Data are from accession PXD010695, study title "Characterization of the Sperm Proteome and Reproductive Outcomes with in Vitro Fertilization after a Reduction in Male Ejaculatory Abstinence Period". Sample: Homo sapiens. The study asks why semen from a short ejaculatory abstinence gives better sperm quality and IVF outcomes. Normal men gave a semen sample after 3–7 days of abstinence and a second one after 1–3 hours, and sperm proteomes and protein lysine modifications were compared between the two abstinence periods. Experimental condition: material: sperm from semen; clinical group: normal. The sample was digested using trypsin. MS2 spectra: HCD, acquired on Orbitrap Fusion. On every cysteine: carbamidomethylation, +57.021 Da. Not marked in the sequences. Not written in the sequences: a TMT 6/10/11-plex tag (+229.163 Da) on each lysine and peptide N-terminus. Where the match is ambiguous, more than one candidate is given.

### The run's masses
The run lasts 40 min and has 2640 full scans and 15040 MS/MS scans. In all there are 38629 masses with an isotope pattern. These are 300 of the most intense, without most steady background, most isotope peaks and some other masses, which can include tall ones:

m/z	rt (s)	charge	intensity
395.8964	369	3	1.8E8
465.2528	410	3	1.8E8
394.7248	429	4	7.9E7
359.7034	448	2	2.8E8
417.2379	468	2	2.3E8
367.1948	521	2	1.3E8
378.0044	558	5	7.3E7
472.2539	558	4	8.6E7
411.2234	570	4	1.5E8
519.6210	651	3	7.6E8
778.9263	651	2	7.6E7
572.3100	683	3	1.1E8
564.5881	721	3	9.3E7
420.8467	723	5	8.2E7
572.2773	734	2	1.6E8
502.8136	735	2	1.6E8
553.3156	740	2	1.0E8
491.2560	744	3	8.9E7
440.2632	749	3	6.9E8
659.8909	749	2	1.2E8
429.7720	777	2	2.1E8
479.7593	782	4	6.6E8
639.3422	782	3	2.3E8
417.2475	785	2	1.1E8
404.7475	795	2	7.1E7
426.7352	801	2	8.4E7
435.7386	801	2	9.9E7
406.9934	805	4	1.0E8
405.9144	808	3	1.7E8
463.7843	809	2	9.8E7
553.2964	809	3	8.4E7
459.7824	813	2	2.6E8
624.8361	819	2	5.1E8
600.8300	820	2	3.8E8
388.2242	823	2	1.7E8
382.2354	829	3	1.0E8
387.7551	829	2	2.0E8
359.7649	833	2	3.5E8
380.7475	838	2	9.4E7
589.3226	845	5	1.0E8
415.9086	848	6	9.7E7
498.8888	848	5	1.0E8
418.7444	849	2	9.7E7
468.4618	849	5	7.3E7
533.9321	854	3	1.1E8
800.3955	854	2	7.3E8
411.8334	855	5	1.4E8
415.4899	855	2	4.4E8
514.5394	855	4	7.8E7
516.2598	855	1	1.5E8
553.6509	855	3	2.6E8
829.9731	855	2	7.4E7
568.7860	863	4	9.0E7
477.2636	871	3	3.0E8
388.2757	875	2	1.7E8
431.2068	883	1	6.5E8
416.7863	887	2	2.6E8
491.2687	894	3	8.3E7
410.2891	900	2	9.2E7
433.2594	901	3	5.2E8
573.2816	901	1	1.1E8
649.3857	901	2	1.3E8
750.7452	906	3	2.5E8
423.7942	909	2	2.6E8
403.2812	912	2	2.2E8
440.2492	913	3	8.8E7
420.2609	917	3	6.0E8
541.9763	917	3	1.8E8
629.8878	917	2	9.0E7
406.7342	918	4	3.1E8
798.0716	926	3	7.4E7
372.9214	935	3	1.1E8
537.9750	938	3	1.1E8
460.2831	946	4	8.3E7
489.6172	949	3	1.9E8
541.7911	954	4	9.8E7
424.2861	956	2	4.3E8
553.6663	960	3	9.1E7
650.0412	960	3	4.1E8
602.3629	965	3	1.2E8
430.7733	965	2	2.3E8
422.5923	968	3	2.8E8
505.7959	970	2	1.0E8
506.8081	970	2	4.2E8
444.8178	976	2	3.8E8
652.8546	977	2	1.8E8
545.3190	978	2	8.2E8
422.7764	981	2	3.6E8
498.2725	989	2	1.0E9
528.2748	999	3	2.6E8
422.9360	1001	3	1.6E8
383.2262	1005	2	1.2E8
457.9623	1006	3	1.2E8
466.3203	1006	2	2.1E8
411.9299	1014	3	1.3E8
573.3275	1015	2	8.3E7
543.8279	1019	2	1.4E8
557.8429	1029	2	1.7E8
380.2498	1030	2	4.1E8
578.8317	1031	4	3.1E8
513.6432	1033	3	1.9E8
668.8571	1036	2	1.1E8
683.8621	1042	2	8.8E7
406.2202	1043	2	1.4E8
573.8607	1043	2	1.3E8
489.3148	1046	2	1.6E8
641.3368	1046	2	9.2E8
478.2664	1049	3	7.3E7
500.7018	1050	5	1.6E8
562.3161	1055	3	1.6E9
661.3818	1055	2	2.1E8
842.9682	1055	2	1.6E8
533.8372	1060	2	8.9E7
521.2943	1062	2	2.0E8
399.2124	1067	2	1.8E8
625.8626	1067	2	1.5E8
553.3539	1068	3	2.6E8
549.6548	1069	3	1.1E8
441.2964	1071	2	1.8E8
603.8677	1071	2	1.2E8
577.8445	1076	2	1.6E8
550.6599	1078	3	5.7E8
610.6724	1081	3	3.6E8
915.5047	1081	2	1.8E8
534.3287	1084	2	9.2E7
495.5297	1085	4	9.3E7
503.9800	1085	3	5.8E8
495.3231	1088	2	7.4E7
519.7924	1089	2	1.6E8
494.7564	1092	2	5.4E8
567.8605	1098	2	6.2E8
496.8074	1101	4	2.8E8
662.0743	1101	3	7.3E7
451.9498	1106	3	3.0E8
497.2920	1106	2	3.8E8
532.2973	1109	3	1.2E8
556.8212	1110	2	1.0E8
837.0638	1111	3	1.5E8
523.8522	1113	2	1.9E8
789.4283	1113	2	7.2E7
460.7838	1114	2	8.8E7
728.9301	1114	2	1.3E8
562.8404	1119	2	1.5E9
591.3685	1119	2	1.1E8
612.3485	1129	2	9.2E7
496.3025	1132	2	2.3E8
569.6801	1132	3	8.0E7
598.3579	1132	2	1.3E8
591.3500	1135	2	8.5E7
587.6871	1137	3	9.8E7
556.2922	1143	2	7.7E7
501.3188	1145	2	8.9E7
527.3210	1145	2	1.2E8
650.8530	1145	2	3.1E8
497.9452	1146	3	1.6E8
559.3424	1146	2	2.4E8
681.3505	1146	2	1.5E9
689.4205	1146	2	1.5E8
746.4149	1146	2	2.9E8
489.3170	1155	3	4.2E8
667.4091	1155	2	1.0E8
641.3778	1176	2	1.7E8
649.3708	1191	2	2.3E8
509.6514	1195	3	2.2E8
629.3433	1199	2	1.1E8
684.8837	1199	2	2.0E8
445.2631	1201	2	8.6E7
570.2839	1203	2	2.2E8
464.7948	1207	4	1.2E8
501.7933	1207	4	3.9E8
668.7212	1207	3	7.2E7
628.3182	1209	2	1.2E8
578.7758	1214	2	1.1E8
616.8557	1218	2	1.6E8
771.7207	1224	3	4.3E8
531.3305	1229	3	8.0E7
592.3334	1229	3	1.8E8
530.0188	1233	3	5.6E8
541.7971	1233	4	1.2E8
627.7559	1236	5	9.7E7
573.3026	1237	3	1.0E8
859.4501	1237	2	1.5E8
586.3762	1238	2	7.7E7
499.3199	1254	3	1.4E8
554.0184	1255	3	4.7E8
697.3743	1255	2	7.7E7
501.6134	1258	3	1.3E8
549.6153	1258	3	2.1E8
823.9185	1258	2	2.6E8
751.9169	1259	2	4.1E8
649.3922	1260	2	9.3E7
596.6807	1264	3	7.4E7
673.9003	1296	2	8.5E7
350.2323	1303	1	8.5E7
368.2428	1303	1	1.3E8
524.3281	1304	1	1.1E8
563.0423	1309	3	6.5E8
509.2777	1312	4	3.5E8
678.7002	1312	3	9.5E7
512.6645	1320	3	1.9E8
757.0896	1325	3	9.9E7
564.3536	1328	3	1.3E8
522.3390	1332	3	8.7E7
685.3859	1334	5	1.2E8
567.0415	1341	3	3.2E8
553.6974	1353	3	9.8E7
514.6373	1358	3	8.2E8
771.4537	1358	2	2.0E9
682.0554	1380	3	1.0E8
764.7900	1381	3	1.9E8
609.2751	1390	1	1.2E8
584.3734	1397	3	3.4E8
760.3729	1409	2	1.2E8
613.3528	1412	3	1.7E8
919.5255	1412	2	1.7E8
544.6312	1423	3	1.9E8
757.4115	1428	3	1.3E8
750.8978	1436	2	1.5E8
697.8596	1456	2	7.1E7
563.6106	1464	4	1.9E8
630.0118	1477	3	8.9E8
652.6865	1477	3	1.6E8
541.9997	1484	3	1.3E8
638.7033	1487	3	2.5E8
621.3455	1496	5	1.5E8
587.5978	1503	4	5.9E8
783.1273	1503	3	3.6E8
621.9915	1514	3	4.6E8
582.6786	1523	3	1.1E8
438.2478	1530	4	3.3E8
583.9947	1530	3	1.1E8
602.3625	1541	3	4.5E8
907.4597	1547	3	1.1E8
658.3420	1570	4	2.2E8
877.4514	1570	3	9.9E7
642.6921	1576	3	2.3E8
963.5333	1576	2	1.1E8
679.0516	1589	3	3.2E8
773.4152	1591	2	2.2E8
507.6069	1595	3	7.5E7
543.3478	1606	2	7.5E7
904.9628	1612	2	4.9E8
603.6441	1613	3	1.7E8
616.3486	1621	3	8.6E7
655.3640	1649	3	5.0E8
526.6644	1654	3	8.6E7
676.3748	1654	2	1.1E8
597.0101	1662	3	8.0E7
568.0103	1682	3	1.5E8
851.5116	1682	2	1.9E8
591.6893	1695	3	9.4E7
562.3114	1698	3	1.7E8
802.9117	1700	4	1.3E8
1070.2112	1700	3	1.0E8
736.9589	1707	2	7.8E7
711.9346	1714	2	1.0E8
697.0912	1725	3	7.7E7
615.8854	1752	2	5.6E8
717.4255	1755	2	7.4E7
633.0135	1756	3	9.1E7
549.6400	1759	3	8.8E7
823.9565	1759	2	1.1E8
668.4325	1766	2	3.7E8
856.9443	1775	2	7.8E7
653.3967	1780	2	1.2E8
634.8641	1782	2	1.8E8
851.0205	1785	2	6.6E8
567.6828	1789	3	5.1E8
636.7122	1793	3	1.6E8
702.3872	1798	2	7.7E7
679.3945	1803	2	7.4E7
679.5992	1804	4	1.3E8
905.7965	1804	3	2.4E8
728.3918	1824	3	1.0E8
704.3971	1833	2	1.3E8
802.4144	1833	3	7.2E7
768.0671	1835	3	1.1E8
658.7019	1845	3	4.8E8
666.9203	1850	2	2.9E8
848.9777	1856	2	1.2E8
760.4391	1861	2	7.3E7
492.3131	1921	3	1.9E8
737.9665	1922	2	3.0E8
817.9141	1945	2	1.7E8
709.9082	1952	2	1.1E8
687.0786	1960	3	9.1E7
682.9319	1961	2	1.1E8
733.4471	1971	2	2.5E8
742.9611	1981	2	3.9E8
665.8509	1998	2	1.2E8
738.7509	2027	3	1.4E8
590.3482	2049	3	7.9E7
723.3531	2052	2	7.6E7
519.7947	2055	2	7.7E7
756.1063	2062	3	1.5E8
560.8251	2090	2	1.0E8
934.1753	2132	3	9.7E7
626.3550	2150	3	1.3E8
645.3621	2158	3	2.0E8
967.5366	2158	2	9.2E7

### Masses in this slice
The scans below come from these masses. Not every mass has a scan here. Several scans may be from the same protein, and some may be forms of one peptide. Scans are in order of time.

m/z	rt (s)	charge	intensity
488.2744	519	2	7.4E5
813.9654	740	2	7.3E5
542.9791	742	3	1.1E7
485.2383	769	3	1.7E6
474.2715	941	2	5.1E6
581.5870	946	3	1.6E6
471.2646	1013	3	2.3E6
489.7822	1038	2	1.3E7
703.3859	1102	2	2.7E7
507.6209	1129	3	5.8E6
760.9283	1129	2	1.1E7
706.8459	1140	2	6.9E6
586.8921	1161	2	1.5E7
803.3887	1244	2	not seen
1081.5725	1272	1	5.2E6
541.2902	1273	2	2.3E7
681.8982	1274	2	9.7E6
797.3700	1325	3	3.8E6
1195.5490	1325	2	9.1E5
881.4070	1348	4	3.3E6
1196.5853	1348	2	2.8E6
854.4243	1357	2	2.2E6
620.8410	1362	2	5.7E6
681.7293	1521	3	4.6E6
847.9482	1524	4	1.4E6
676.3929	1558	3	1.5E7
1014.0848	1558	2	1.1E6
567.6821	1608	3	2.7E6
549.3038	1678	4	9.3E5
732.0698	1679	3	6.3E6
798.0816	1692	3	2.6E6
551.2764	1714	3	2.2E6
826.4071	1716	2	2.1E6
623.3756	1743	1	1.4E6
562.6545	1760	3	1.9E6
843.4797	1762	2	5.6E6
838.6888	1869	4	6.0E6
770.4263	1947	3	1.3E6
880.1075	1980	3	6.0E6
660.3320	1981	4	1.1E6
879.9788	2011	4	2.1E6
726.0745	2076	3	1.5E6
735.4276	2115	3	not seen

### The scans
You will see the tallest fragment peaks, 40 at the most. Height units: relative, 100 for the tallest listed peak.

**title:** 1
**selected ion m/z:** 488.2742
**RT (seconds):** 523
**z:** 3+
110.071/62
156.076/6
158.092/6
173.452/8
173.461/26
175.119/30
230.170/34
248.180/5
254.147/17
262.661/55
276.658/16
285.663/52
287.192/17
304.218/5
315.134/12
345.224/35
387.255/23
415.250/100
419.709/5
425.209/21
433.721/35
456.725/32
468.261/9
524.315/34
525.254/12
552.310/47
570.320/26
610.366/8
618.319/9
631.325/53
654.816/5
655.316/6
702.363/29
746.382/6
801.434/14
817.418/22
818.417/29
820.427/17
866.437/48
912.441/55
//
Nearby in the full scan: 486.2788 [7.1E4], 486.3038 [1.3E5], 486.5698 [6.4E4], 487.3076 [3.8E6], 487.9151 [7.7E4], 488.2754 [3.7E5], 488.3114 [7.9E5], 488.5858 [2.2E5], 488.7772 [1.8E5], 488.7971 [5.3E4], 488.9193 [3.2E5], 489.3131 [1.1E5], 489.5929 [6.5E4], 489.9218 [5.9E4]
Candidate sequences: unidentified

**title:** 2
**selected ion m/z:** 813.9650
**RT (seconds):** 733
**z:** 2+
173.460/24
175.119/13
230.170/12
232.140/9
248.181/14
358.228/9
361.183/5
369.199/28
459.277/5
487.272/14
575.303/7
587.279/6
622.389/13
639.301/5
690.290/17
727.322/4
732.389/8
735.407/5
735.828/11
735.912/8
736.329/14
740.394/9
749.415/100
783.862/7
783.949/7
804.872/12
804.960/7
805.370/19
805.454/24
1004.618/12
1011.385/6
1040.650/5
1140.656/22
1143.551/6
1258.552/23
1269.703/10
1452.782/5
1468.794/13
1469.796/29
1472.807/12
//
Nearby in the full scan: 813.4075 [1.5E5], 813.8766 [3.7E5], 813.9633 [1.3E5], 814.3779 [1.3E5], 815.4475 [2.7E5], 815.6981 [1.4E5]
Candidate sequences:
#1 QEPVKPEEGR (prob. 99%)
Source protein: Transforming protein RhoA (RHOA, P61586)
Fragment matches: y1 175.119; y2 232.140; y3 361.183; y5 587.279; y8 1140.656; y9 1269.703; b1 358.228; b2 487.272; b5 1040.650; a2 459.277; p-H2O²⁺ 804.960; p-NH3²⁺ 805.454; tag ion 230.170

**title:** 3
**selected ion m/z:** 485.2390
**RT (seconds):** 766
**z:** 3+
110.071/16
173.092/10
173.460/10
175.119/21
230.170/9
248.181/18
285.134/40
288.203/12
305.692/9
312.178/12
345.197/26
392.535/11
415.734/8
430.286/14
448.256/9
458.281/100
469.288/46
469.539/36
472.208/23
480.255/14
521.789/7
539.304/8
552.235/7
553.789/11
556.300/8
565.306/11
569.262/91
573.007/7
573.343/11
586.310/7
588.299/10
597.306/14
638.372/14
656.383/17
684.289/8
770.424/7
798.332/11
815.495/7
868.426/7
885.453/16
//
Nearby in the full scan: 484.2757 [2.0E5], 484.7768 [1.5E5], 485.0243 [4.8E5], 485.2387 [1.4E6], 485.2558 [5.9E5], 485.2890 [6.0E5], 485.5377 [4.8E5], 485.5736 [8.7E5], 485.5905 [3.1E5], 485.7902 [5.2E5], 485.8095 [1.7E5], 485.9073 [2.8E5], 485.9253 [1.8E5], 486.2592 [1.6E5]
Candidate sequences:
#1 DLPTNDPCHR (prob. 99%)
Source protein: Ubiquilin-like protein (UBQLNL, Q8IYU4)
Fragment matches: y1 175.119; y2 312.178; y3 472.208; y4 569.262; y4²⁺ 285.134; y5 684.289; y6 798.332; b1 345.197; b2 458.281; b4 656.383; b5 770.424; b6 885.453; y4-NH3 552.235; b4-H2O 638.372; b6-NH3 868.426; a2 430.286; immonium H 110.071; tag ion 230.170

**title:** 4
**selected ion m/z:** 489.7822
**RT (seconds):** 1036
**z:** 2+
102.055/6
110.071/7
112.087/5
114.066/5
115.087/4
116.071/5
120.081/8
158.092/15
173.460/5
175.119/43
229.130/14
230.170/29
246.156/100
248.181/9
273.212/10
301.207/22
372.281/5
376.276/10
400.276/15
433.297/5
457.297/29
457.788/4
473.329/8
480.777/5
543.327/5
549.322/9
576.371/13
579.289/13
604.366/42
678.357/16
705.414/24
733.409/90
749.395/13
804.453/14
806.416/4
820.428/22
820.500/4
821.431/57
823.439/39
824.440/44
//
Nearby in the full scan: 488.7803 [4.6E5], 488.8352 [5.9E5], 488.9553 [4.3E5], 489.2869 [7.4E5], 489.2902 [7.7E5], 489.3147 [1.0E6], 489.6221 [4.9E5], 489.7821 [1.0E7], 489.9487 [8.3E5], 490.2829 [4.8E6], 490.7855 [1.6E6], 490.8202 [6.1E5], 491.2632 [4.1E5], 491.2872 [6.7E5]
Candidate sequences:
#1 AVGFEAR (prob. 99%)
Source protein: Peptide-N(4)-(N-acetyl-beta-glucosaminyl)asparagine amidase (NGLY1, Q96IV0)
Fragment matches: y1 175.119; y2 246.156; y5 579.289; y6 678.357; b1 301.207; b2 400.276; b3 457.297; b4 604.366; b5 733.409; b6 804.453; y1-NH3 158.092; y2-NH3 229.130; a1 273.212; a2 372.281; a4 576.371; a5 705.414; p-H2O²⁺ 480.777; immonium E 102.055; immonium R-NH3 112.087; immonium F 120.081; tag ion 230.170

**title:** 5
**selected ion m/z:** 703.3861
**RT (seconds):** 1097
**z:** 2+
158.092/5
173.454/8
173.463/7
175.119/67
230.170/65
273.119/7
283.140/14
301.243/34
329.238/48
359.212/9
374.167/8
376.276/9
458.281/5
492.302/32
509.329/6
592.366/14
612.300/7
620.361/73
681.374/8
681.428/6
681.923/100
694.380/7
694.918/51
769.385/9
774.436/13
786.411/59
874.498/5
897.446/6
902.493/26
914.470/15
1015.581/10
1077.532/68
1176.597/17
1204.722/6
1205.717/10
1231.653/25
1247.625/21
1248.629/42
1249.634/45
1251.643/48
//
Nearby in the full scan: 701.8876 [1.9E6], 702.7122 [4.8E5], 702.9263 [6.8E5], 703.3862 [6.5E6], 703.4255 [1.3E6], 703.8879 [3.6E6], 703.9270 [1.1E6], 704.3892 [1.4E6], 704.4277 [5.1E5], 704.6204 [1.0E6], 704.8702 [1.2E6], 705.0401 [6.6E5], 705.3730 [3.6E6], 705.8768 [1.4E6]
Candidate sequences:
#1 VYQPGQITDR (prob. 99%)
Source protein: EF-hand domain-containing family member C2 (EFHC2, Q5JST6)
Fragment matches: y1 175.119; y7 786.411; y8 914.470; y9 1077.532; b1 329.238; b2 492.302; b3 620.361; b5 774.436; b6 902.493; b7 1015.581; b9 1231.653; y1-NH3 158.092; y2-NH3 273.119; y3-NH3 374.167; y7-NH3 769.385; y8-NH3 897.446; a1 301.243; a3 592.366; a6 874.498; p-H2O²⁺ 694.380; int(QPG) 283.140; int(PGQITD) 612.300; tag ion 230.170

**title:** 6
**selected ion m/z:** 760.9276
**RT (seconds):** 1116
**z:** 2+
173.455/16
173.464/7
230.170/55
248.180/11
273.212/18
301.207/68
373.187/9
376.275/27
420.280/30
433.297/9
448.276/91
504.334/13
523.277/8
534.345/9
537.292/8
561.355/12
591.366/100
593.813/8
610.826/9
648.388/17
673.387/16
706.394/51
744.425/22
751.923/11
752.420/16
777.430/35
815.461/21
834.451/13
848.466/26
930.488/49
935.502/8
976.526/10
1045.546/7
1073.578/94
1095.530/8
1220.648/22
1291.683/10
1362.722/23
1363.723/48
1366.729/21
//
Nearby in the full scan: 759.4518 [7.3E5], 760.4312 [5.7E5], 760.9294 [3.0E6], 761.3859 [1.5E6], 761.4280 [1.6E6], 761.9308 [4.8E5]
Candidate sequences:
#1 AFPQAAN[+0.9840]GSAK (prob. 99%)
Source protein: Acyl-protein thioesterase 2 (LYPLA2, O95372)
Fragment matches: y1 376.275; y3 534.345; y4 591.366; y5 706.394; y6 777.430; y7 848.466; y8 976.526; y9 1073.578; y9²⁺ 537.292; y10 1220.648; y10²⁺ 610.826; b1 301.207; b2 448.276; b4 673.387; b5 744.425; b6 815.461; b7 930.488; a1 273.212; a2 420.280; p-H2O²⁺ 751.923; p-NH3²⁺ 752.420; int(FPQ) 373.187; tag ion 230.170

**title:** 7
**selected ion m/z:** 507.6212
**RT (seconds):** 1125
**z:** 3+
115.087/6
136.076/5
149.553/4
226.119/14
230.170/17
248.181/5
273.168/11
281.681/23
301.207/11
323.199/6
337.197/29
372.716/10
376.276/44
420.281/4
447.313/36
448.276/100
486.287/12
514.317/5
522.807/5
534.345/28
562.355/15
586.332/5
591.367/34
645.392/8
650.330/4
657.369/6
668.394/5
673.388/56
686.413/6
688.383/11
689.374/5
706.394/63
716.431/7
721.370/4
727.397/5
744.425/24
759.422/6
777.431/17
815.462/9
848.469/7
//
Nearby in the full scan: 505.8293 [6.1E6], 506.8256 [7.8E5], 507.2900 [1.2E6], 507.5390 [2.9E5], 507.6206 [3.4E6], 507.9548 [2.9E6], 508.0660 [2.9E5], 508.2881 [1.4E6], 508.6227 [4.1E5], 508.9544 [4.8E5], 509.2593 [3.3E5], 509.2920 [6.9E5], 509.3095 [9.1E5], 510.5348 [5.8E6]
The same neutral mass as scan 6, at another charge and at about the same time. Shared peaks include that scan's b5, b6, y1, y3, y4, y5, y6 and y7.
Candidate sequences:
#1 AFPQAAN[+0.9840]GSAK (prob. 99%)
Source protein: Acyl-protein thioesterase 2 (LYPLA2, O95372)
Fragment matches: y1 376.276; y2 447.313; y3 534.345; y4 591.367; y5 706.394; y6 777.431; y7 848.469; b1 301.207; b2 448.276; b4 673.388; b5 744.425; b6 815.462; y5-H2O 688.383; y5-NH3 689.374; y6-H2O 759.422; b5-NH3 727.397; a2 420.281; a4 645.392; a5 716.431; int(PQ) 226.119; tag ion 230.170

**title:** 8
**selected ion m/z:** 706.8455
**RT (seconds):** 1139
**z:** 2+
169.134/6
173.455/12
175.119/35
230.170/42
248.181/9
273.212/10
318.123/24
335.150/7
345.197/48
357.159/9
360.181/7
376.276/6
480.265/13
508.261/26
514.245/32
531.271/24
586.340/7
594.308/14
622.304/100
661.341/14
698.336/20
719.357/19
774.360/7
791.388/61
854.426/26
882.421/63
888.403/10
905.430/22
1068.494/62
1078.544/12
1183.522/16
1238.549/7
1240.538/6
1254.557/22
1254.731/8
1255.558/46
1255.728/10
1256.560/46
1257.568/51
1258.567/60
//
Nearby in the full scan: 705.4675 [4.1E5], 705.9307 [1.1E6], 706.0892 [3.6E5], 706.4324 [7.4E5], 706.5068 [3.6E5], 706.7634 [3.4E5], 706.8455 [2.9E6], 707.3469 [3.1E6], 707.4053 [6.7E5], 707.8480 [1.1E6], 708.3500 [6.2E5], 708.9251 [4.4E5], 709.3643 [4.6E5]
Candidate sequences:
#1 DYNPYPVCR (prob. 99%)
Source protein: Stabilizer of axonemal microtubules 1 (SAXO1, Q8IYX7)
Fragment matches: y1 175.119; y2 335.150; y4 531.271; y6 791.388; y7 905.430; y8 1068.494; b1 345.197; b2 508.261; b3 622.304; b4 719.357; b5 882.421; b7 1078.544; y2-NH3 318.123; y4-NH3 514.245; y6-NH3 774.360; y7-NH3 888.403; a2 480.265; a3 594.308; a5 854.426; p-NH3²⁺ 698.336; int(PVC) 357.159; tag ion 230.170

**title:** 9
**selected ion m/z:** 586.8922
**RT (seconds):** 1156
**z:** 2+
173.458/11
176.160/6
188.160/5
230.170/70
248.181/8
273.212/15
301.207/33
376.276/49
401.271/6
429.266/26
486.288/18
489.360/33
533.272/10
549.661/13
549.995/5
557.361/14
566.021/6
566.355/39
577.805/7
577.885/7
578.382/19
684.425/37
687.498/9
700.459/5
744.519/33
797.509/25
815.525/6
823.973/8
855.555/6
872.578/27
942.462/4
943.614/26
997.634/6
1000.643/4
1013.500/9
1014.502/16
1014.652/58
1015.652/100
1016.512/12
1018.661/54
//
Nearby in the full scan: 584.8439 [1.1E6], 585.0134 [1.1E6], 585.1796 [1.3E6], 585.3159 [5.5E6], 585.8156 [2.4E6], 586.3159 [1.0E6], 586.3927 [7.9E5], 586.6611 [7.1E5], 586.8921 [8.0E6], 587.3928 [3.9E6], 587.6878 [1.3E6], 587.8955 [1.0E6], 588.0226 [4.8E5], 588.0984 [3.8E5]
Candidate sequences:
#1 AQGVVLK (prob. 98%)
Source protein: Actin-related protein 2/3 complex subunit 5-like protein (ARPC5L, Q9BPX5)
Fragment matches: y1 376.276; y2 489.360; y4 687.498; y5 744.519; y6 872.578; b1 301.207; b2 429.266; b3 486.288; b5 684.425; b6 797.509; y6-NH3 855.555; a1 273.212; a2 401.271; p-H2O²⁺ 577.885; p-NH3²⁺ 578.382; tag ion 230.170

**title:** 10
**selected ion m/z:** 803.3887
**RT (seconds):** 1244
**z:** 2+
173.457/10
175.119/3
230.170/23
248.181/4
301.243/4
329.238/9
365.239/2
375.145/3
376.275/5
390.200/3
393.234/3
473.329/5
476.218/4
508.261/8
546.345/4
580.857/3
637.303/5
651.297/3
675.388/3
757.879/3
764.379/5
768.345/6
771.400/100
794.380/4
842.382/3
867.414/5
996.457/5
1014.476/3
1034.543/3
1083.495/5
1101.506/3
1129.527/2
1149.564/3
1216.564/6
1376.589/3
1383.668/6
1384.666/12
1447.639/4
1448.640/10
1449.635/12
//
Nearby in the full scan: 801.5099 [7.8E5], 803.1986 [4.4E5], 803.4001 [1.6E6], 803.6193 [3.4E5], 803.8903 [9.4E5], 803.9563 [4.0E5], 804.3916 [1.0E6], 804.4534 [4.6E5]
Candidate sequences:
#1 CSSSIYSSICGR (prob. 90%)
Source protein: Solute carrier organic anion transporter family member 6A1 (SLCO6A1, Q86UG4)
Fragment matches: y1 175.119; y7 842.382; y10 1129.527; y11 1216.564; b1 390.200; b4 651.297; b5 764.379; b7 1014.476; b8 1101.506; y3-NH3 375.145; b7-H2O 996.457; b8-H2O 1083.495; p-H2O²⁺ 794.380; tag ion 230.170

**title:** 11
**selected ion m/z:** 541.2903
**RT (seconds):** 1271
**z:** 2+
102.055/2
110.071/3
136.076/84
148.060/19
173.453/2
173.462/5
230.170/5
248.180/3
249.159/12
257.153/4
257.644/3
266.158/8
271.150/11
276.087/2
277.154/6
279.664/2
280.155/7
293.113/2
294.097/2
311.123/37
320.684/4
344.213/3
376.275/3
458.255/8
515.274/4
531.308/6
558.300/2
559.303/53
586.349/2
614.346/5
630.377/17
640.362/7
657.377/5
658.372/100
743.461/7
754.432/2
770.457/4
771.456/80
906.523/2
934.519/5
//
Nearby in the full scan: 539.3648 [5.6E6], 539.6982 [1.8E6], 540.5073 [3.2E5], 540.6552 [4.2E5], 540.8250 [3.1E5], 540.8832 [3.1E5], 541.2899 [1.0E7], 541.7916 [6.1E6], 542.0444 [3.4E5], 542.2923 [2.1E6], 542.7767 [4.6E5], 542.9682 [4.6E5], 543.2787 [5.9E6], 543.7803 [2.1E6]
Candidate sequences:
#1 NNTVLYE (prob. 99%)
Source protein: Isoform 2 of Serine/threonine-protein phosphatase PP1-gamma catalytic subunit (PPP1CC, P36873-2)
Fragment matches: y1 148.060; y2 311.123; b1 344.213; b2 458.255; b3 559.303; b4 658.372; b5 771.456; b6 934.519; y2-H2O 293.113; b4-H2O 640.362; b5-NH3 754.432; a3 531.308; a4 630.377; a5 743.461; a6 906.523; int(LY-CO) 249.159; int(LY) 277.154; immonium E 102.055; immonium Y 136.076; tag ion 230.170

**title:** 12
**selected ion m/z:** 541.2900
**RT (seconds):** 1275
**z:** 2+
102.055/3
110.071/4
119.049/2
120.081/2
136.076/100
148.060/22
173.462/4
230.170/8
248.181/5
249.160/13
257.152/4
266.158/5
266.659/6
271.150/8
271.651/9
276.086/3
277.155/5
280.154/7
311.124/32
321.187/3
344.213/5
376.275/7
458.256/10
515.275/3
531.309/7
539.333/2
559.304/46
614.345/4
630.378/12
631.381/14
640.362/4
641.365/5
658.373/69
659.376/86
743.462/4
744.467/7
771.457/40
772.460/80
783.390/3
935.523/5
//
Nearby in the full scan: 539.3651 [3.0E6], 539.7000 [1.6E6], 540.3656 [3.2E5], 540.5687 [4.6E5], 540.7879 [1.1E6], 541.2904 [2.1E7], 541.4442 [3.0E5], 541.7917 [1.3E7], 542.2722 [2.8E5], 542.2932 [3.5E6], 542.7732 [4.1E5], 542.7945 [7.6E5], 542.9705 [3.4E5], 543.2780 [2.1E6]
Same precursor as scan 11 and at about the same time. Shared peaks include that scan's b1, b2, b3, b4, b5, y1 and y2.
Candidate sequences:
#1 NNTVLYE (prob. 99%)
Source protein: Isoform 2 of Serine/threonine-protein phosphatase PP1-gamma catalytic subunit (PPP1CC, P36873-2)
Fragment matches: y1 148.060; y2 311.124; b1 344.213; b2 458.256; b3 559.304; b4 658.373; b5 771.457; b4-H2O 640.362; a3 531.309; a4 630.378; a5 743.462; int(LY-CO) 249.160; int(LY) 277.155; immonium E 102.055; immonium Y 136.076; tag ion 230.170

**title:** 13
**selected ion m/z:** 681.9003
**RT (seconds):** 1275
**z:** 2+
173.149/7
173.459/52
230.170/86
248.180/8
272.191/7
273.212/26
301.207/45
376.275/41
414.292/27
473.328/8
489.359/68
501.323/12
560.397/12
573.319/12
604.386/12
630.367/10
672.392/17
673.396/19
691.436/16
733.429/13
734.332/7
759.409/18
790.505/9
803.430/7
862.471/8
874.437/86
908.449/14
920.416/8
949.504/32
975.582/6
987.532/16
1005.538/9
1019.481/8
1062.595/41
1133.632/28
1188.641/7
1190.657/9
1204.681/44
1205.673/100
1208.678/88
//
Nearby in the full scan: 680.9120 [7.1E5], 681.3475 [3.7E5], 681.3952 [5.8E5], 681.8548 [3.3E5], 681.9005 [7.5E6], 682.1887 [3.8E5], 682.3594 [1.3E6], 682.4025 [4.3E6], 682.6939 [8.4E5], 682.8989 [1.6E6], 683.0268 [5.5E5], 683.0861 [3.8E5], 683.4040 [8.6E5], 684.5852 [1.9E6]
Candidate sequences:
#1 ALSEEDLK (prob. 99%)
Source protein: PH and SEC7 domain-containing protein 3 (PSD3, Q9NYI0)
Fragment matches: y1 376.275; y2 489.359; y3 604.386; y4 733.429; y5 862.471; y6 949.504; y7 1062.595; b1 301.207; b2 414.292; b3 501.323; b4 630.367; b5 759.409; b6 874.437; a1 273.212; a3 473.328; tag ion 230.170

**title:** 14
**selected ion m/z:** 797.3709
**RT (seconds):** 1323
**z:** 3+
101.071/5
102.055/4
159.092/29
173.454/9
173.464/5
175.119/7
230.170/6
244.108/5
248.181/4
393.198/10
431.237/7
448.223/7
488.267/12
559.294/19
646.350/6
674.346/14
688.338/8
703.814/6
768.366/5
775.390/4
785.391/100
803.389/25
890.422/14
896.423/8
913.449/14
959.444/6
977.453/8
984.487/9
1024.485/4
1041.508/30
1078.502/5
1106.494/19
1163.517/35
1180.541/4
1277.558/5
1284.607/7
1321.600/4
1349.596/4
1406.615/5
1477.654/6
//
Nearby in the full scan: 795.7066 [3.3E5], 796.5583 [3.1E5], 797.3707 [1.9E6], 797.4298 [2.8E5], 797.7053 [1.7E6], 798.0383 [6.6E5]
Candidate sequences:
#1 SGNWESSEGWGAQPEGAGAQR (prob. 99%)
Source protein: Sorting nexin-9 (SNX9, Q9Y5X1)
Fragment matches: y1 175.119; y4 431.237; y6 559.294; y7 688.338; y8 785.391; y8²⁺ 393.198; y9 913.449; y10 984.487; y11 1041.508; y13 1284.607; b3 488.267; b4 674.346; b5 803.389; b6 890.422; b7 977.453; b8 1106.494; b9 1163.517; b10 1349.596; b11 1406.615; b12 1477.654; y8-NH3 768.366; y9-NH3 896.423; y9-H2O²⁺ 448.223; y11-NH3 1024.485; b7-H2O 959.444; a4 646.350; a5 775.390; a8 1078.502; a10 1321.600; int(GW) 244.108; immonium Q 101.071; immonium E 102.055; immonium W 159.092; tag ion 230.170

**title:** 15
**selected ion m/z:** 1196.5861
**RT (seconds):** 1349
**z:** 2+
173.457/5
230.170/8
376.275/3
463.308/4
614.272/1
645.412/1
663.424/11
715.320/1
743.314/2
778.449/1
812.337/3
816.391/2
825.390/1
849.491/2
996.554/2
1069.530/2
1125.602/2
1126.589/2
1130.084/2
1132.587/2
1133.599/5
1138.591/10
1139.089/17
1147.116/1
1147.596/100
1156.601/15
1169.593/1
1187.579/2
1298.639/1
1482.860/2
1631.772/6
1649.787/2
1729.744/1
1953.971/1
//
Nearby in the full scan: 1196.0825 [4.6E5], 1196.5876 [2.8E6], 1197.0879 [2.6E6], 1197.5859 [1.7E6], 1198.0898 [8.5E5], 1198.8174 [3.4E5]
Candidate sequences: not identified

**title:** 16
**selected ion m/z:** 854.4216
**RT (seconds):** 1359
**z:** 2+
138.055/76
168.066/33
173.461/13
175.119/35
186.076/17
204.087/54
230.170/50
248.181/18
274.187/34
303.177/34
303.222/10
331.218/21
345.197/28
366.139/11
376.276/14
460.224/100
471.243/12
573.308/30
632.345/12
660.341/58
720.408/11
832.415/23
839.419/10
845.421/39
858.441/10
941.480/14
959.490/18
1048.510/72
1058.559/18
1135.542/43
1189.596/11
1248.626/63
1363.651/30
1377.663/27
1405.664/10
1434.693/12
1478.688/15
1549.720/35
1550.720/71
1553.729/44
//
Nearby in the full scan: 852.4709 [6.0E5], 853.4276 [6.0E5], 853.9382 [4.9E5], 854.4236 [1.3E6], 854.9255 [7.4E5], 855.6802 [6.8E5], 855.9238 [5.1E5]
Candidate sequences:
#1 N[+0.9840]DLSPTTVMSEGAR (prob. 99%)
Source protein: Flavin reductase (NADPH) (BLVRB, P30043)
Fragment matches: y1 175.119; y3 303.177; y10 1048.510; y11 1135.542; y12 1248.626; y13 1363.651; b1 345.197; b2 460.224; b3 573.308; b4 660.341; b6 858.441; b7 959.490; b8 1058.559; b9 1189.596; b11 1405.664; b7-H2O 941.480; a4 632.345; p-H2O²⁺ 845.421; tag ion 230.170

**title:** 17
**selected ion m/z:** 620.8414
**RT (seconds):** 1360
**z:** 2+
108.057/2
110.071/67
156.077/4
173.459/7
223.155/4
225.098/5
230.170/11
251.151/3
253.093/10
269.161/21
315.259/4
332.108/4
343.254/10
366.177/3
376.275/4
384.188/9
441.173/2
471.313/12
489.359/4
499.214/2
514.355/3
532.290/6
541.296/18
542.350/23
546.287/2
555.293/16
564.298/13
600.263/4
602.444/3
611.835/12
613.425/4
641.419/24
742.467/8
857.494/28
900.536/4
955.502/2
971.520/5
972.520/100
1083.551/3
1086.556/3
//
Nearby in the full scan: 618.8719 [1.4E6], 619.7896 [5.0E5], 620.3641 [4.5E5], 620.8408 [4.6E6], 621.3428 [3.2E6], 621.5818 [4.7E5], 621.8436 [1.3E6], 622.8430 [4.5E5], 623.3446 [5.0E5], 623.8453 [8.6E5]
Candidate sequences:
#1 LQAVTDDHI (prob. 99%)
Source protein: Flavin reductase (NADPH) (BLVRB, P30043)
Fragment matches: y2 269.161; y3 384.188; y4 499.214; y5 600.263; b1 343.254; b2 471.313; b3 542.350; b4 641.419; b5 742.467; b6 857.494; b7 972.520; b8²⁺ 555.293; y2-H2O 251.151; y3-H2O 366.177; b7-NH3 955.502; b8-H2O²⁺ 546.287; a1 315.259; a3 514.355; a4 613.425; p-H2O²⁺ 611.835; int(DH-CO) 225.098; int(DH) 253.093; int(TDD) 332.108; immonium H 110.071; tag ion 230.170

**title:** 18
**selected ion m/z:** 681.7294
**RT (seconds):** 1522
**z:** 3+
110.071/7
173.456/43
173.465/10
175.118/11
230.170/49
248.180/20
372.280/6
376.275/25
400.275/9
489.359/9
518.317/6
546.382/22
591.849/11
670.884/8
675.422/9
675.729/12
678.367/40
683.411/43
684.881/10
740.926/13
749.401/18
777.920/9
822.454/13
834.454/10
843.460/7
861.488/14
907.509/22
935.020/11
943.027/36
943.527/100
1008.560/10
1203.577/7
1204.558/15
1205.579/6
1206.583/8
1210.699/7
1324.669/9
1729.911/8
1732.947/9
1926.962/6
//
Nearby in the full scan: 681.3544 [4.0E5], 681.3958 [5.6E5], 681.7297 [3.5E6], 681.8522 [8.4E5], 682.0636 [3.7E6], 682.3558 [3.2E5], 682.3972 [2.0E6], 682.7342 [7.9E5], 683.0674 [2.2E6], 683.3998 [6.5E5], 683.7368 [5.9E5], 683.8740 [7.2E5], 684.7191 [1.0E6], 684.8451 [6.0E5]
Candidate sequences:
#1 GIYDKFGEEGLK (prob. 99%)
Source protein: DnaJ homolog subfamily B member 13 (DNAJB13, P59910)
Fragment matches: y1 376.275; y2 489.359; y3 546.382; y4 675.422; y6 861.488; y7 1008.560; y8²⁺ 683.411; y9²⁺ 740.926; y10²⁺ 822.454; b2 400.275; b4 678.367; b5²⁺ 518.317; b6²⁺ 591.849; b8²⁺ 684.881; b9²⁺ 749.401; b10²⁺ 777.920; b11²⁺ 834.454; a2 372.280; p-H2O³⁺ 675.729; tag ion 230.170

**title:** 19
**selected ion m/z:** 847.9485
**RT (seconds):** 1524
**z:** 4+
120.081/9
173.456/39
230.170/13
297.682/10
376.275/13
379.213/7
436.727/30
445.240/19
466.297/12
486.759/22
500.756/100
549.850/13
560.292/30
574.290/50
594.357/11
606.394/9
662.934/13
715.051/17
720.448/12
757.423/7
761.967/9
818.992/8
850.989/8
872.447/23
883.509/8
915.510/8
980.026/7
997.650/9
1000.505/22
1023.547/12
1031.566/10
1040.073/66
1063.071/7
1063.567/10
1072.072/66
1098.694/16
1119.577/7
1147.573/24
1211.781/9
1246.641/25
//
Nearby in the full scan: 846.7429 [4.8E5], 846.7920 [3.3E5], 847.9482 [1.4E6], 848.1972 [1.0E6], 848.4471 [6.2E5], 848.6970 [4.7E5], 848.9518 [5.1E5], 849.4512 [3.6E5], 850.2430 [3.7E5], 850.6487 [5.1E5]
Candidate sequences:
#1 VHQYDQFVPSEENM[+15.9949]DLLTTYKK (prob. 99%)
Source protein: Stabilizer of axonemal microtubules 1 (SAXO1, Q8IYX7)
Fragment matches: y1 376.275; y4 997.650; y5 1098.694; y5²⁺ 549.850; y6 1211.781; y6²⁺ 606.394; y7²⁺ 662.934; y8²⁺ 720.448; y10²⁺ 850.989; y11²⁺ 915.510; y12²⁺ 980.026; y13²⁺ 1023.547; y14²⁺ 1072.072; y14³⁺ 715.051; b2 466.297; b3 594.357; b3²⁺ 297.682; b4 757.423; b4²⁺ 379.213; b5 872.447; b5²⁺ 436.727; b6 1000.505; b6²⁺ 500.756; b7 1147.573; b7²⁺ 574.290; b8 1246.641; y10-CH4SO²⁺ 818.992; y11-CH4SO²⁺ 883.509; y14-CH4SO²⁺ 1040.073; y14-H2O²⁺ 1063.071; y14-NH3²⁺ 1063.567; a7 1119.577; immonium F 120.081; tag ion 230.170

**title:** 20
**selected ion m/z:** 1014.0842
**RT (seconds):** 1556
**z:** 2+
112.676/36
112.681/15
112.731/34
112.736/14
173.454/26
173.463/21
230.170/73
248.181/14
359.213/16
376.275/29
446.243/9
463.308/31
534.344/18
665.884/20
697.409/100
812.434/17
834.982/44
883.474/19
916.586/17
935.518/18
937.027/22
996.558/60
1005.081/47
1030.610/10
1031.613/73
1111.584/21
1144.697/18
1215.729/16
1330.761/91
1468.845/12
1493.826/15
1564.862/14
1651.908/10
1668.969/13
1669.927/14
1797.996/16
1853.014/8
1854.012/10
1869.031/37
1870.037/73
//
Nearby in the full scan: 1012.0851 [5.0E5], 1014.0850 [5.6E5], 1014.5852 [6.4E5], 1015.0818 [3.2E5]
Candidate sequences:
#1 ESIKDLADYASK (prob. 99%)
Source protein: Ubiquitin conjugation factor E4 A (UBE4A, Q14139)
Fragment matches: y1 376.275; y2 463.308; y3 534.344; y4 697.409; y5 812.434; y6 883.474; y7 996.558; y8 1111.584; y9 1468.845; y11 1668.969; y11²⁺ 834.982; b1 359.213; b2 446.243; b4 916.586; b5 1031.613; b6 1144.697; b7 1215.729; b8 1330.761; b8²⁺ 665.884; b9 1493.826; b10 1564.862; b11 1651.908; p-H2O²⁺ 1005.081; tag ion 230.170

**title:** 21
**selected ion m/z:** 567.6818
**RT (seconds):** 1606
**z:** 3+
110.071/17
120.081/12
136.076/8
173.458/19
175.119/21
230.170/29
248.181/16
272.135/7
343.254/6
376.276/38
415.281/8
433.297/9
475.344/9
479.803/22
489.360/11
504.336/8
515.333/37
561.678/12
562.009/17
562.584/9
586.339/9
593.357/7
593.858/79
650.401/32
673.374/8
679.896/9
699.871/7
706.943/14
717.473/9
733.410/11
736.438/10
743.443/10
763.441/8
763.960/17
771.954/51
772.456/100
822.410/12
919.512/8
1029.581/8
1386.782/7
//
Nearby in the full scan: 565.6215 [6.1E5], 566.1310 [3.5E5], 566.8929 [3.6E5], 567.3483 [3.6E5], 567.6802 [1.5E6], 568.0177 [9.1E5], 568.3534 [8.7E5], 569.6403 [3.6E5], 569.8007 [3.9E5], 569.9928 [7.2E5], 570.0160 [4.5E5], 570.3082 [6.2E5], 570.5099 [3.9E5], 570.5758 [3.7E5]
Candidate sequences:
#1 LKEEIDLLNR (prob. 99%)
Source protein: PRKC apoptosis WT1 regulator protein (PAWR, Q96IZ0)
Fragment matches: y1 175.119; y4 515.333; y6 743.443; y9²⁺ 679.896; b1 343.254; b3²⁺ 415.281; b4²⁺ 479.803; b6²⁺ 593.858; b7²⁺ 650.401; b8²⁺ 706.943; b9²⁺ 763.960; y2-NH3 272.135; p-H2O³⁺ 561.678; p-NH3³⁺ 562.009; tag ion 230.170

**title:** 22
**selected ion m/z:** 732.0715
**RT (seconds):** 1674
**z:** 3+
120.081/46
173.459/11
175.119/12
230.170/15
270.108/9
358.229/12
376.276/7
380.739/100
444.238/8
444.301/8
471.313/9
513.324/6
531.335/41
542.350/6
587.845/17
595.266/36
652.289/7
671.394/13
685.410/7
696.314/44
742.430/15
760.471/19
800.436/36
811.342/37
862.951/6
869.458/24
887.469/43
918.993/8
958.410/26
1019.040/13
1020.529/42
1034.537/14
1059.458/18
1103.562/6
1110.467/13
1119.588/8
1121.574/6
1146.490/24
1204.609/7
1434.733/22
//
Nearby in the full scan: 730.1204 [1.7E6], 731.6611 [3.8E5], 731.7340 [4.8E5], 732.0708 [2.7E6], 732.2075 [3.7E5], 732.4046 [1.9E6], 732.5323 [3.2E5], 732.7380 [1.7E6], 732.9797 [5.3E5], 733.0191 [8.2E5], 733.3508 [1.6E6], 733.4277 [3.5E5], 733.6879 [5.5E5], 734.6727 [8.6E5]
Candidate sequences:
#1 QIAEAYDVLSDPMKR (prob. 99%)
Source protein: DnaJ homolog subfamily B member 13 (DNAJB13, P59910)
Fragment matches: y1 175.119; y4 760.471; y4²⁺ 380.739; y8²⁺ 587.845; y14²⁺ 918.993; b1 358.229; b2 471.313; b3 542.350; b4 671.394; b5 742.430; b7 1020.529; b8 1119.588; b11 1434.733; tag ion 230.170

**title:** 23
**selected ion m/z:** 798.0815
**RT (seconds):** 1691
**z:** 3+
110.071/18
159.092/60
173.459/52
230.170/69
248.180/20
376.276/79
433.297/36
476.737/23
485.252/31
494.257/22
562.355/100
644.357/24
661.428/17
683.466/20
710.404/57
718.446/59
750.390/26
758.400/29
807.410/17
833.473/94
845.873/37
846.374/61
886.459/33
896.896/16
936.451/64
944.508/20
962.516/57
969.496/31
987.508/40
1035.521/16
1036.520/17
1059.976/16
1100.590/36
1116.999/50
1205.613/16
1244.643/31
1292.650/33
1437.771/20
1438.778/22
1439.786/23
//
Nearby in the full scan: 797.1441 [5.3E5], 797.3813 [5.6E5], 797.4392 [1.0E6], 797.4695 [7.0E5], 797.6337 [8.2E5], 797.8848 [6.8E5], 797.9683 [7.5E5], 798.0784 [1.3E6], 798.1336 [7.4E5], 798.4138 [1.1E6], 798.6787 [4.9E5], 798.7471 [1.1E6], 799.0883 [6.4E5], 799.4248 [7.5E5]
Candidate sequences:
#1 VSNNNQTISGWEN[+0.9840]GVWK (prob. 99%)
Source protein: Peptide-N(4)-(N-acetyl-beta-glucosaminyl)asparagine amidase (NGLY1, Q96IV0)
Fragment matches: y1 376.276; y2 562.355; y3 661.428; y4 718.446; y5 833.473; y6 962.516; y8 1205.613; y9 1292.650; b4 644.357; b5 758.400; b6 886.459; b7 987.508; b8 1100.590; b10 1244.643; y6-H2O 944.508; b7-H2O 969.496; immonium W 159.092; tag ion 230.170

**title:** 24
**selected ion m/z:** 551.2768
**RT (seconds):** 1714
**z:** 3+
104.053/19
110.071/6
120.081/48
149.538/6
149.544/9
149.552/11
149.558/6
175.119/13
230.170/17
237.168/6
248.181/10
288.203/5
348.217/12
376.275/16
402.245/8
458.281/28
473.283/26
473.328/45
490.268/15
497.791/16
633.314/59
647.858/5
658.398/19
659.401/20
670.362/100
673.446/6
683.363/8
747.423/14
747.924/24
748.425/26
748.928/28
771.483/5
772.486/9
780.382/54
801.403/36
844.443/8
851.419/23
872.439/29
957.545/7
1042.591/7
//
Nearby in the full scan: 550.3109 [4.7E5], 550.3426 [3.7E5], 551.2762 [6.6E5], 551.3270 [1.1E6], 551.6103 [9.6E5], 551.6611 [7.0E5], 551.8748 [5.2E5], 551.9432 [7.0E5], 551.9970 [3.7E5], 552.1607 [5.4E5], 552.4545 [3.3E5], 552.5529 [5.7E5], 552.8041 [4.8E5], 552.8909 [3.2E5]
Candidate sequences:
#1 LDPDMAFCANIR (prob. 99%)
Source protein: Procollagen-lysine,2-oxoglutarate 5-dioxygenase 1 (PLOD1, Q02809)
Fragment matches: y1 175.119; y2 288.203; y3 402.245; y4 473.283; y5 633.314; y6 780.382; y7 851.419; b2 458.281; b4 670.362; b5 801.403; b6 872.439; a6 844.443; immonium M 104.053; immonium F 120.081; tag ion 230.170

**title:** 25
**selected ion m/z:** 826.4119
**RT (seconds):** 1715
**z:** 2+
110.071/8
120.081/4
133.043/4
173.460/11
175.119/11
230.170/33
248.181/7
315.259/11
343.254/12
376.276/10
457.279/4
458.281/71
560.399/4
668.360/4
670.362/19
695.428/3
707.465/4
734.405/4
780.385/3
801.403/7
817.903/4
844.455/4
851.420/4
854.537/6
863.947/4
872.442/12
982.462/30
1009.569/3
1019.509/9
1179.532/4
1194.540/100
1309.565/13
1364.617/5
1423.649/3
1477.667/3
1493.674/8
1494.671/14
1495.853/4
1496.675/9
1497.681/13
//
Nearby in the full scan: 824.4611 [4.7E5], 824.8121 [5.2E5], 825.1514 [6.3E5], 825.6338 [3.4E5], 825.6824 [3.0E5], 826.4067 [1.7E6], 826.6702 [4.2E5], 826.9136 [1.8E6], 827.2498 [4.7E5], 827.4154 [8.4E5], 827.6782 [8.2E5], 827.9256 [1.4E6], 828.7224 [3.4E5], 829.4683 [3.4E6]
Same neutral mass as scan 24, at another charge and at about the same time. Recurring here: that scan's b2, b4, b5, b6, y1, y6 and y7.
Candidate sequences:
#1 LDPDMAFCANIR (prob. 99%)
Source protein: Procollagen-lysine,2-oxoglutarate 5-dioxygenase 1 (PLOD1, Q02809)
Fragment matches: y1 175.119; y6 780.385; y7 851.420; y8 982.462; y10 1194.540; y11 1309.565; b1 343.254; b2 458.281; b4 670.362; b5 801.403; b6 872.442; b7 1019.509; b8 1179.532; b10 1364.617; a1 315.259; p-NH3²⁺ 817.903; immonium F 120.081; immonium C(cam) 133.043; tag ion 230.170

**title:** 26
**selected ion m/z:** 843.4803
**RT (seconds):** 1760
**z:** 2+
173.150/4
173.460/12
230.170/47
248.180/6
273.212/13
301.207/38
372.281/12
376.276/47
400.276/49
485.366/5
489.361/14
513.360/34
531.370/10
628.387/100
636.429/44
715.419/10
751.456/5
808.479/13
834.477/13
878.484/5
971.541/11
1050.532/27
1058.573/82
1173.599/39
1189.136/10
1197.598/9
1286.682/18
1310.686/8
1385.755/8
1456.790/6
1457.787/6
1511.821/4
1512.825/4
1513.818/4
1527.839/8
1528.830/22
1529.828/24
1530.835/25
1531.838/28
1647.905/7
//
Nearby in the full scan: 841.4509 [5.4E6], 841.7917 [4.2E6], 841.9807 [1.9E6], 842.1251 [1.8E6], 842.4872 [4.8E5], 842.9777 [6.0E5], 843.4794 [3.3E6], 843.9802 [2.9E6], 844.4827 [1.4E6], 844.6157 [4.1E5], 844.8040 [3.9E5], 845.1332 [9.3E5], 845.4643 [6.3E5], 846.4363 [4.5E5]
Candidate sequences:
#1 AVLN[+0.9840]SYGDFIK (prob. 99%)
Source protein: EF-hand domain-containing family member C2 (EFHC2, Q5JST6)
Fragment matches: y1 376.276; y2 489.361; y3 636.429; y4 751.456; y5 808.479; y6 971.541; y7 1058.573; y8 1173.599; y9 1286.682; y10 1385.755; b1 301.207; b2 400.276; b3 513.360; b4 628.387; b5 715.419; b6 878.484; b8 1050.532; b9 1197.598; b10 1310.686; a1 273.212; a2 372.281; a3 485.366; p-H2O²⁺ 834.477; tag ion 230.170

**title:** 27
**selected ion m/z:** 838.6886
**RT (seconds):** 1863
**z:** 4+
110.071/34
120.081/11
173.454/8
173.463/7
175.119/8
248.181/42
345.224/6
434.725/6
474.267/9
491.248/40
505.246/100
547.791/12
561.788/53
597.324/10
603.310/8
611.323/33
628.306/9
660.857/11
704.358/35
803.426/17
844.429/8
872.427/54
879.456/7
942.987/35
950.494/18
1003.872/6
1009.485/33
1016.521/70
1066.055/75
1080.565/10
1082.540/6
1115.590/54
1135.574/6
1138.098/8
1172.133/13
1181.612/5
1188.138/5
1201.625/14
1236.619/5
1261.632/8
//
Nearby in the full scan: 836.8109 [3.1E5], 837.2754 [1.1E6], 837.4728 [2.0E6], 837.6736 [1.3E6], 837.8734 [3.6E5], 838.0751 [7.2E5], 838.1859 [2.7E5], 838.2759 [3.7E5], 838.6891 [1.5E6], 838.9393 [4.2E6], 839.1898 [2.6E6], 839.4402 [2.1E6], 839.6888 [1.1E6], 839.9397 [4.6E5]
Candidate sequences: no confident match

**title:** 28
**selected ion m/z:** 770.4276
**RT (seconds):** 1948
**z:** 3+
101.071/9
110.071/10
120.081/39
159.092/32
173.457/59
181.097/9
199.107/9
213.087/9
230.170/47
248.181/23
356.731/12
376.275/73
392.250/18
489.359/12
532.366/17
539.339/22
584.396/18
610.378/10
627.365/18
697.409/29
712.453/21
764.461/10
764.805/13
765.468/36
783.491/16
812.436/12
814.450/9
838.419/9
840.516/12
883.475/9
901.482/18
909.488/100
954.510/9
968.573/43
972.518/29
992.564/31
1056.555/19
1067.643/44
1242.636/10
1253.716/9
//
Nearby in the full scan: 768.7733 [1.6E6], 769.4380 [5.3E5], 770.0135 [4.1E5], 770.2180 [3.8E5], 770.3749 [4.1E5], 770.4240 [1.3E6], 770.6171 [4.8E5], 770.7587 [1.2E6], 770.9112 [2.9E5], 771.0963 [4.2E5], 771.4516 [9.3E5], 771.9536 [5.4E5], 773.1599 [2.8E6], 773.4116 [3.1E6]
Candidate sequences:
#1 IIQQAGQVWFPDSAYK (prob. 99%)
Source protein: Acetyl-CoA carboxylase 2 (ACACB, O00763)
Fragment matches: y1 376.275; y2 539.339; y3 610.378; y4 697.409; y5 812.436; y6 909.488; y7 1056.555; y8 1242.636; b3 584.396; b4 712.453; b5 783.491; b6 840.516; b7 968.573; b8 1067.643; b9 1253.716; int(PD) 213.087; immonium Q 101.071; immonium F 120.081; immonium W 159.092; tag ion 230.170

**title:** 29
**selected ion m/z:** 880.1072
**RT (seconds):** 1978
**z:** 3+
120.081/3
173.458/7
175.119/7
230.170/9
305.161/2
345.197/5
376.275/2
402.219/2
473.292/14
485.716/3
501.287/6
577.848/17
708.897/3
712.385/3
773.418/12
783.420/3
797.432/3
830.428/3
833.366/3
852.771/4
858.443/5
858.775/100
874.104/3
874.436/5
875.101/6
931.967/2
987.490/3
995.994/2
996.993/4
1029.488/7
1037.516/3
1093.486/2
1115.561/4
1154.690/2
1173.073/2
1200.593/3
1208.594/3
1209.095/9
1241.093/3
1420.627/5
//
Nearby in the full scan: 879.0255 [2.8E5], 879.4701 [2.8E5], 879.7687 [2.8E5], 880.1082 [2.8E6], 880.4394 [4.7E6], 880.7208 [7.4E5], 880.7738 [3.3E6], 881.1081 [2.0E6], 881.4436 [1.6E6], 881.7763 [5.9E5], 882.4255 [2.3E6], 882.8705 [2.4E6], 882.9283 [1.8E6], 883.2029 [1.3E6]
Candidate sequences:
#1 DGVM[+15.9949]QAMDEFDKSQFLFR (prob. 95%)
Source protein: Ciliary microtubule inner protein 2A (CIMIP2A, Q6J272)
Fragment matches: y1 175.119; y6 797.432; y7 1154.690; y7²⁺ 577.848; y9²⁺ 708.897; y10²⁺ 773.418; y13²⁺ 931.967; y14²⁺ 995.994; b1 345.197; b2 402.219; b3 501.287; b8 1093.486; y2-NH3 305.161; y14-NH3²⁺ 987.490; b5-CH4SO 712.385; b6-CH4SO 783.420; b8-CH4SO 1029.488; b11-CH4SO 1420.627; a3 473.292; p-CH4SO³⁺ 858.775; p-H2O³⁺ 874.104; p-NH3³⁺ 874.436; immonium F 120.081; tag ion 230.170

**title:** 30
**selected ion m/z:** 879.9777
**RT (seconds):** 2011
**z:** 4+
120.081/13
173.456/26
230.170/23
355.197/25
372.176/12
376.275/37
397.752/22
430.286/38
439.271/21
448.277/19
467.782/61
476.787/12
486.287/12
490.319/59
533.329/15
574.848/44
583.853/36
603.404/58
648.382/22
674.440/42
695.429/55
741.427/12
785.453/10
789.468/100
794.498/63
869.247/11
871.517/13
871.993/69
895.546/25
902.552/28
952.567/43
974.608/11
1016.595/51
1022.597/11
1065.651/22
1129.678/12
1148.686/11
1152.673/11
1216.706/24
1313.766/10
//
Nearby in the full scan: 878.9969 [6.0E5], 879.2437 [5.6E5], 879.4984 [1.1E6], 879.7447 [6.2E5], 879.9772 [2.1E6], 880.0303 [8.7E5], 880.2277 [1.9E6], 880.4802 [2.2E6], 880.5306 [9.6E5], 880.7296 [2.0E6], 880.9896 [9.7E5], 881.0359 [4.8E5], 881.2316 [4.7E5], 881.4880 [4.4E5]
Candidate sequences:
#1 TVPPAVTGITFLSGGQSEEEASINLN[+0.9840]AINK (prob. 99%)
Source protein: Fructose-bisphosphate aldolase A (ALDOA, P04075)
Fragment matches: y1 376.275; y2 490.319; y3 603.404; y4 674.440; y5 789.468; y6 902.552; y7 1016.595; y8 1129.678; y9 1216.706; b2 430.286; b5 695.429; b6 794.498; b7 895.546; b8 952.567; b9 1065.651; b11 1313.766; b10-H2O 1148.686; immonium F 120.081; tag ion 230.170

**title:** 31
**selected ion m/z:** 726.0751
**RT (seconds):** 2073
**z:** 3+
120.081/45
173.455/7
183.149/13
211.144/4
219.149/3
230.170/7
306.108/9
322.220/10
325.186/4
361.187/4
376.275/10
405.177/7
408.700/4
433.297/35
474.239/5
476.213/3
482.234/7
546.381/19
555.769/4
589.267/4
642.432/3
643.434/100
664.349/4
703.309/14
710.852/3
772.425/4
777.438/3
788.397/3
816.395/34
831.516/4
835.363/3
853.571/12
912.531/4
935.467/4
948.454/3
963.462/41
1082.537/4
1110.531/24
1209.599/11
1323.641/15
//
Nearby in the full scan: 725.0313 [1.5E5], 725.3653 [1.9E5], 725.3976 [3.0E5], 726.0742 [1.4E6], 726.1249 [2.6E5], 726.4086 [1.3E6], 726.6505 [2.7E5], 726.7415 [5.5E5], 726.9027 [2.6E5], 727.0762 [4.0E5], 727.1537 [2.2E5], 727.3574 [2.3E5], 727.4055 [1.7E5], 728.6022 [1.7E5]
Candidate sequences:
#1 EN[+0.9840]DNLFFVNPIPLGK (prob. 98%)
Source protein: DnaJ homolog subfamily B member 13 (DNAJB13, P59910)
Fragment matches: y1 376.275; y2 433.297; y3 546.381; y4 643.434; y4²⁺ 322.220; y6 853.571; b2 474.239; b3 589.267; b4 703.309; b5 816.395; b6 963.462; b7 1110.531; b8 1209.599; b9 1323.641; a5 788.397; a6 935.467; a7 1082.537; int(PI-CO) 183.149; int(PI) 211.144; int(NPI) 325.186; int(FVN) 361.187; immonium F 120.081; tag ion 230.170

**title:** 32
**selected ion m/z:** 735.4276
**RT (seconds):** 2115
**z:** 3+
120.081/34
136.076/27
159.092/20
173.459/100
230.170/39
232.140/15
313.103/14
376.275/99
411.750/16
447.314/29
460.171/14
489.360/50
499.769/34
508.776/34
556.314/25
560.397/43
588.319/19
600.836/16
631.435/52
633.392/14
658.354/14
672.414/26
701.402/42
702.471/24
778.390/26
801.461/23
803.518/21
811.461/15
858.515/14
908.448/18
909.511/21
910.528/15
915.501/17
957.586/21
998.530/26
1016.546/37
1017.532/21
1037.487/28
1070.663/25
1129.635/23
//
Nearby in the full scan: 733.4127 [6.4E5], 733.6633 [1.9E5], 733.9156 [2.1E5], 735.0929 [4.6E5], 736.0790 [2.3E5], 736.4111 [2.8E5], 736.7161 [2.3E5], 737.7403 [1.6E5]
Candidate sequences:
#1 ETLVENTIAEATAAAIK isolated at M+1 (prob. 99%)
Source protein: Adenylate kinase 9 (AK9, Q5TCS8)
Fragment matches: y1 376.275; y2 489.360; y3 560.397; y4 631.435; y5 702.471; y6 803.518; b4 672.414; b5 801.461; b6 915.501; b7 1016.546; b8 1129.635; b7-H2O 998.530; tag ion 230.170

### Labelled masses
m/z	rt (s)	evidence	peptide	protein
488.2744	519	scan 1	no label	-
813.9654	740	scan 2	QEPVKPEEGR	RHOA
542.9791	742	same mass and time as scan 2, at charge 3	QEPVKPEEGR	RHOA
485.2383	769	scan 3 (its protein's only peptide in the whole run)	DLPTNDPCHR	UBQLNL (rests on one peptide)
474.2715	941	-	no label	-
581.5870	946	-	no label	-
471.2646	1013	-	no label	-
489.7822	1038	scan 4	AVGFEAR	NGLY1
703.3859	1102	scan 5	VYQPGQITDR	EFHC2
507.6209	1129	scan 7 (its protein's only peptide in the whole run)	AFPQAAN[+0.9840]GSAK	LYPLA2 (rests on one peptide)
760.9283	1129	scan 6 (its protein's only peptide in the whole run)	AFPQAAN[+0.9840]GSAK	LYPLA2 (rests on one peptide)
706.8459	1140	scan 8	DYNPYPVCR	SAXO1
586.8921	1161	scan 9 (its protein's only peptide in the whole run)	AQGVVLK	ARPC5L (rests on one peptide)
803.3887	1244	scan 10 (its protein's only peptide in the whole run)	CSSSIYSSICGR	SLCO6A1 (rests on one peptide)
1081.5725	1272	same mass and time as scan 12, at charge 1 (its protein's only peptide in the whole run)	NNTVLYE	PPP1CC (rests on one peptide)
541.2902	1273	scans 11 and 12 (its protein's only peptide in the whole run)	NNTVLYE	PPP1CC (rests on one peptide)
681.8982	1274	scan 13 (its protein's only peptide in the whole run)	ALSEEDLK	PSD3 (rests on one peptide)
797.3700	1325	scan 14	SGNWESSEGWGAQPEGAGAQR	SNX9
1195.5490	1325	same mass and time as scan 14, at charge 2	SGNWESSEGWGAQPEGAGAQR	SNX9
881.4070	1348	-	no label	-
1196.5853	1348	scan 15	no label	-
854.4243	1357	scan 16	N[+0.9840]DLSPTTVMSEGAR	BLVRB
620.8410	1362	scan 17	LQAVTDDHI	BLVRB
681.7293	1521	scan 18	GIYDKFGEEGLK	DNAJB13
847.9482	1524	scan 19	VHQYDQFVPSEENM[+15.9949]DLLTTYKK	SAXO1
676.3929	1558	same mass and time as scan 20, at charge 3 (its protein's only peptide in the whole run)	ESIKDLADYASK	UBE4A (rests on one peptide)
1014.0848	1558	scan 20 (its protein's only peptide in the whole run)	ESIKDLADYASK	UBE4A (rests on one peptide)
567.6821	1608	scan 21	LKEEIDLLNR	PAWR
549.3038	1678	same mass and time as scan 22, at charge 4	QIAEAYDVLSDPMKR	DNAJB13
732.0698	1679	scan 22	QIAEAYDVLSDPMKR	DNAJB13
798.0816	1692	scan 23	VSNNNQTISGWEN[+0.9840]GVWK	NGLY1
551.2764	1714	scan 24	LDPDMAFCANIR	PLOD1
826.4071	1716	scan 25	LDPDMAFCANIR	PLOD1
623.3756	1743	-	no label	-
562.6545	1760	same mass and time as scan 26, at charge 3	AVLN[+0.9840]SYGDFIK	EFHC2
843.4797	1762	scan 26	AVLN[+0.9840]SYGDFIK	EFHC2
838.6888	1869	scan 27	no label	-
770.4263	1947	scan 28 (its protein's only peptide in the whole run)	IIQQAGQVWFPDSAYK	ACACB (rests on one peptide)
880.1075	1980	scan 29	DGVM[+15.9949]QAMDEFDKSQFLFR	CIMIP2A
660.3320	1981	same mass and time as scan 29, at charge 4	DGVM[+15.9949]QAMDEFDKSQFLFR	CIMIP2A
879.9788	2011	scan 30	TVPPAVTGITFLSGGQSEEEASINLN[+0.9840]AINK	ALDOA
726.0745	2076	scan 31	EN[+0.9840]DNLFFVNPIPLGK	DNAJB13
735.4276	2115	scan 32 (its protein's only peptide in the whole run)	ETLVENTIAEATAAAIK isolated at M+1	AK9 (rests on one peptide)

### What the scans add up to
- Scans 4 and 23: 2 peptides of Peptide-N(4)-(N-acetyl-beta-glucosaminyl)asparagine amidase (NGLY1, Q96IV0). These scans cover residues 322-328 and 507-523 of its 654 residues.
- Scans 5 and 26: 2 peptides of EF-hand domain-containing family member C2 (EFHC2, Q5JST6). These scans cover residues 292-312 of its 749 residues.
- Scans 8 and 19: 2 peptides of Stabilizer of axonemal microtubules 1 (SAXO1, Q8IYX7). These scans cover residues 86-116 of its 474 residues.
- Scans 16 and 17: 2 peptides of Flavin reductase (NADPH) (BLVRB, P30043). These scans cover residues 79-92 and 125-133 of its 206 residues.
- Scans 18, 22 and 31: 3 peptides of DnaJ homolog subfamily B member 13 (DNAJB13, P59910). These scans cover residues 47-73 and 226-240 of its 316 residues.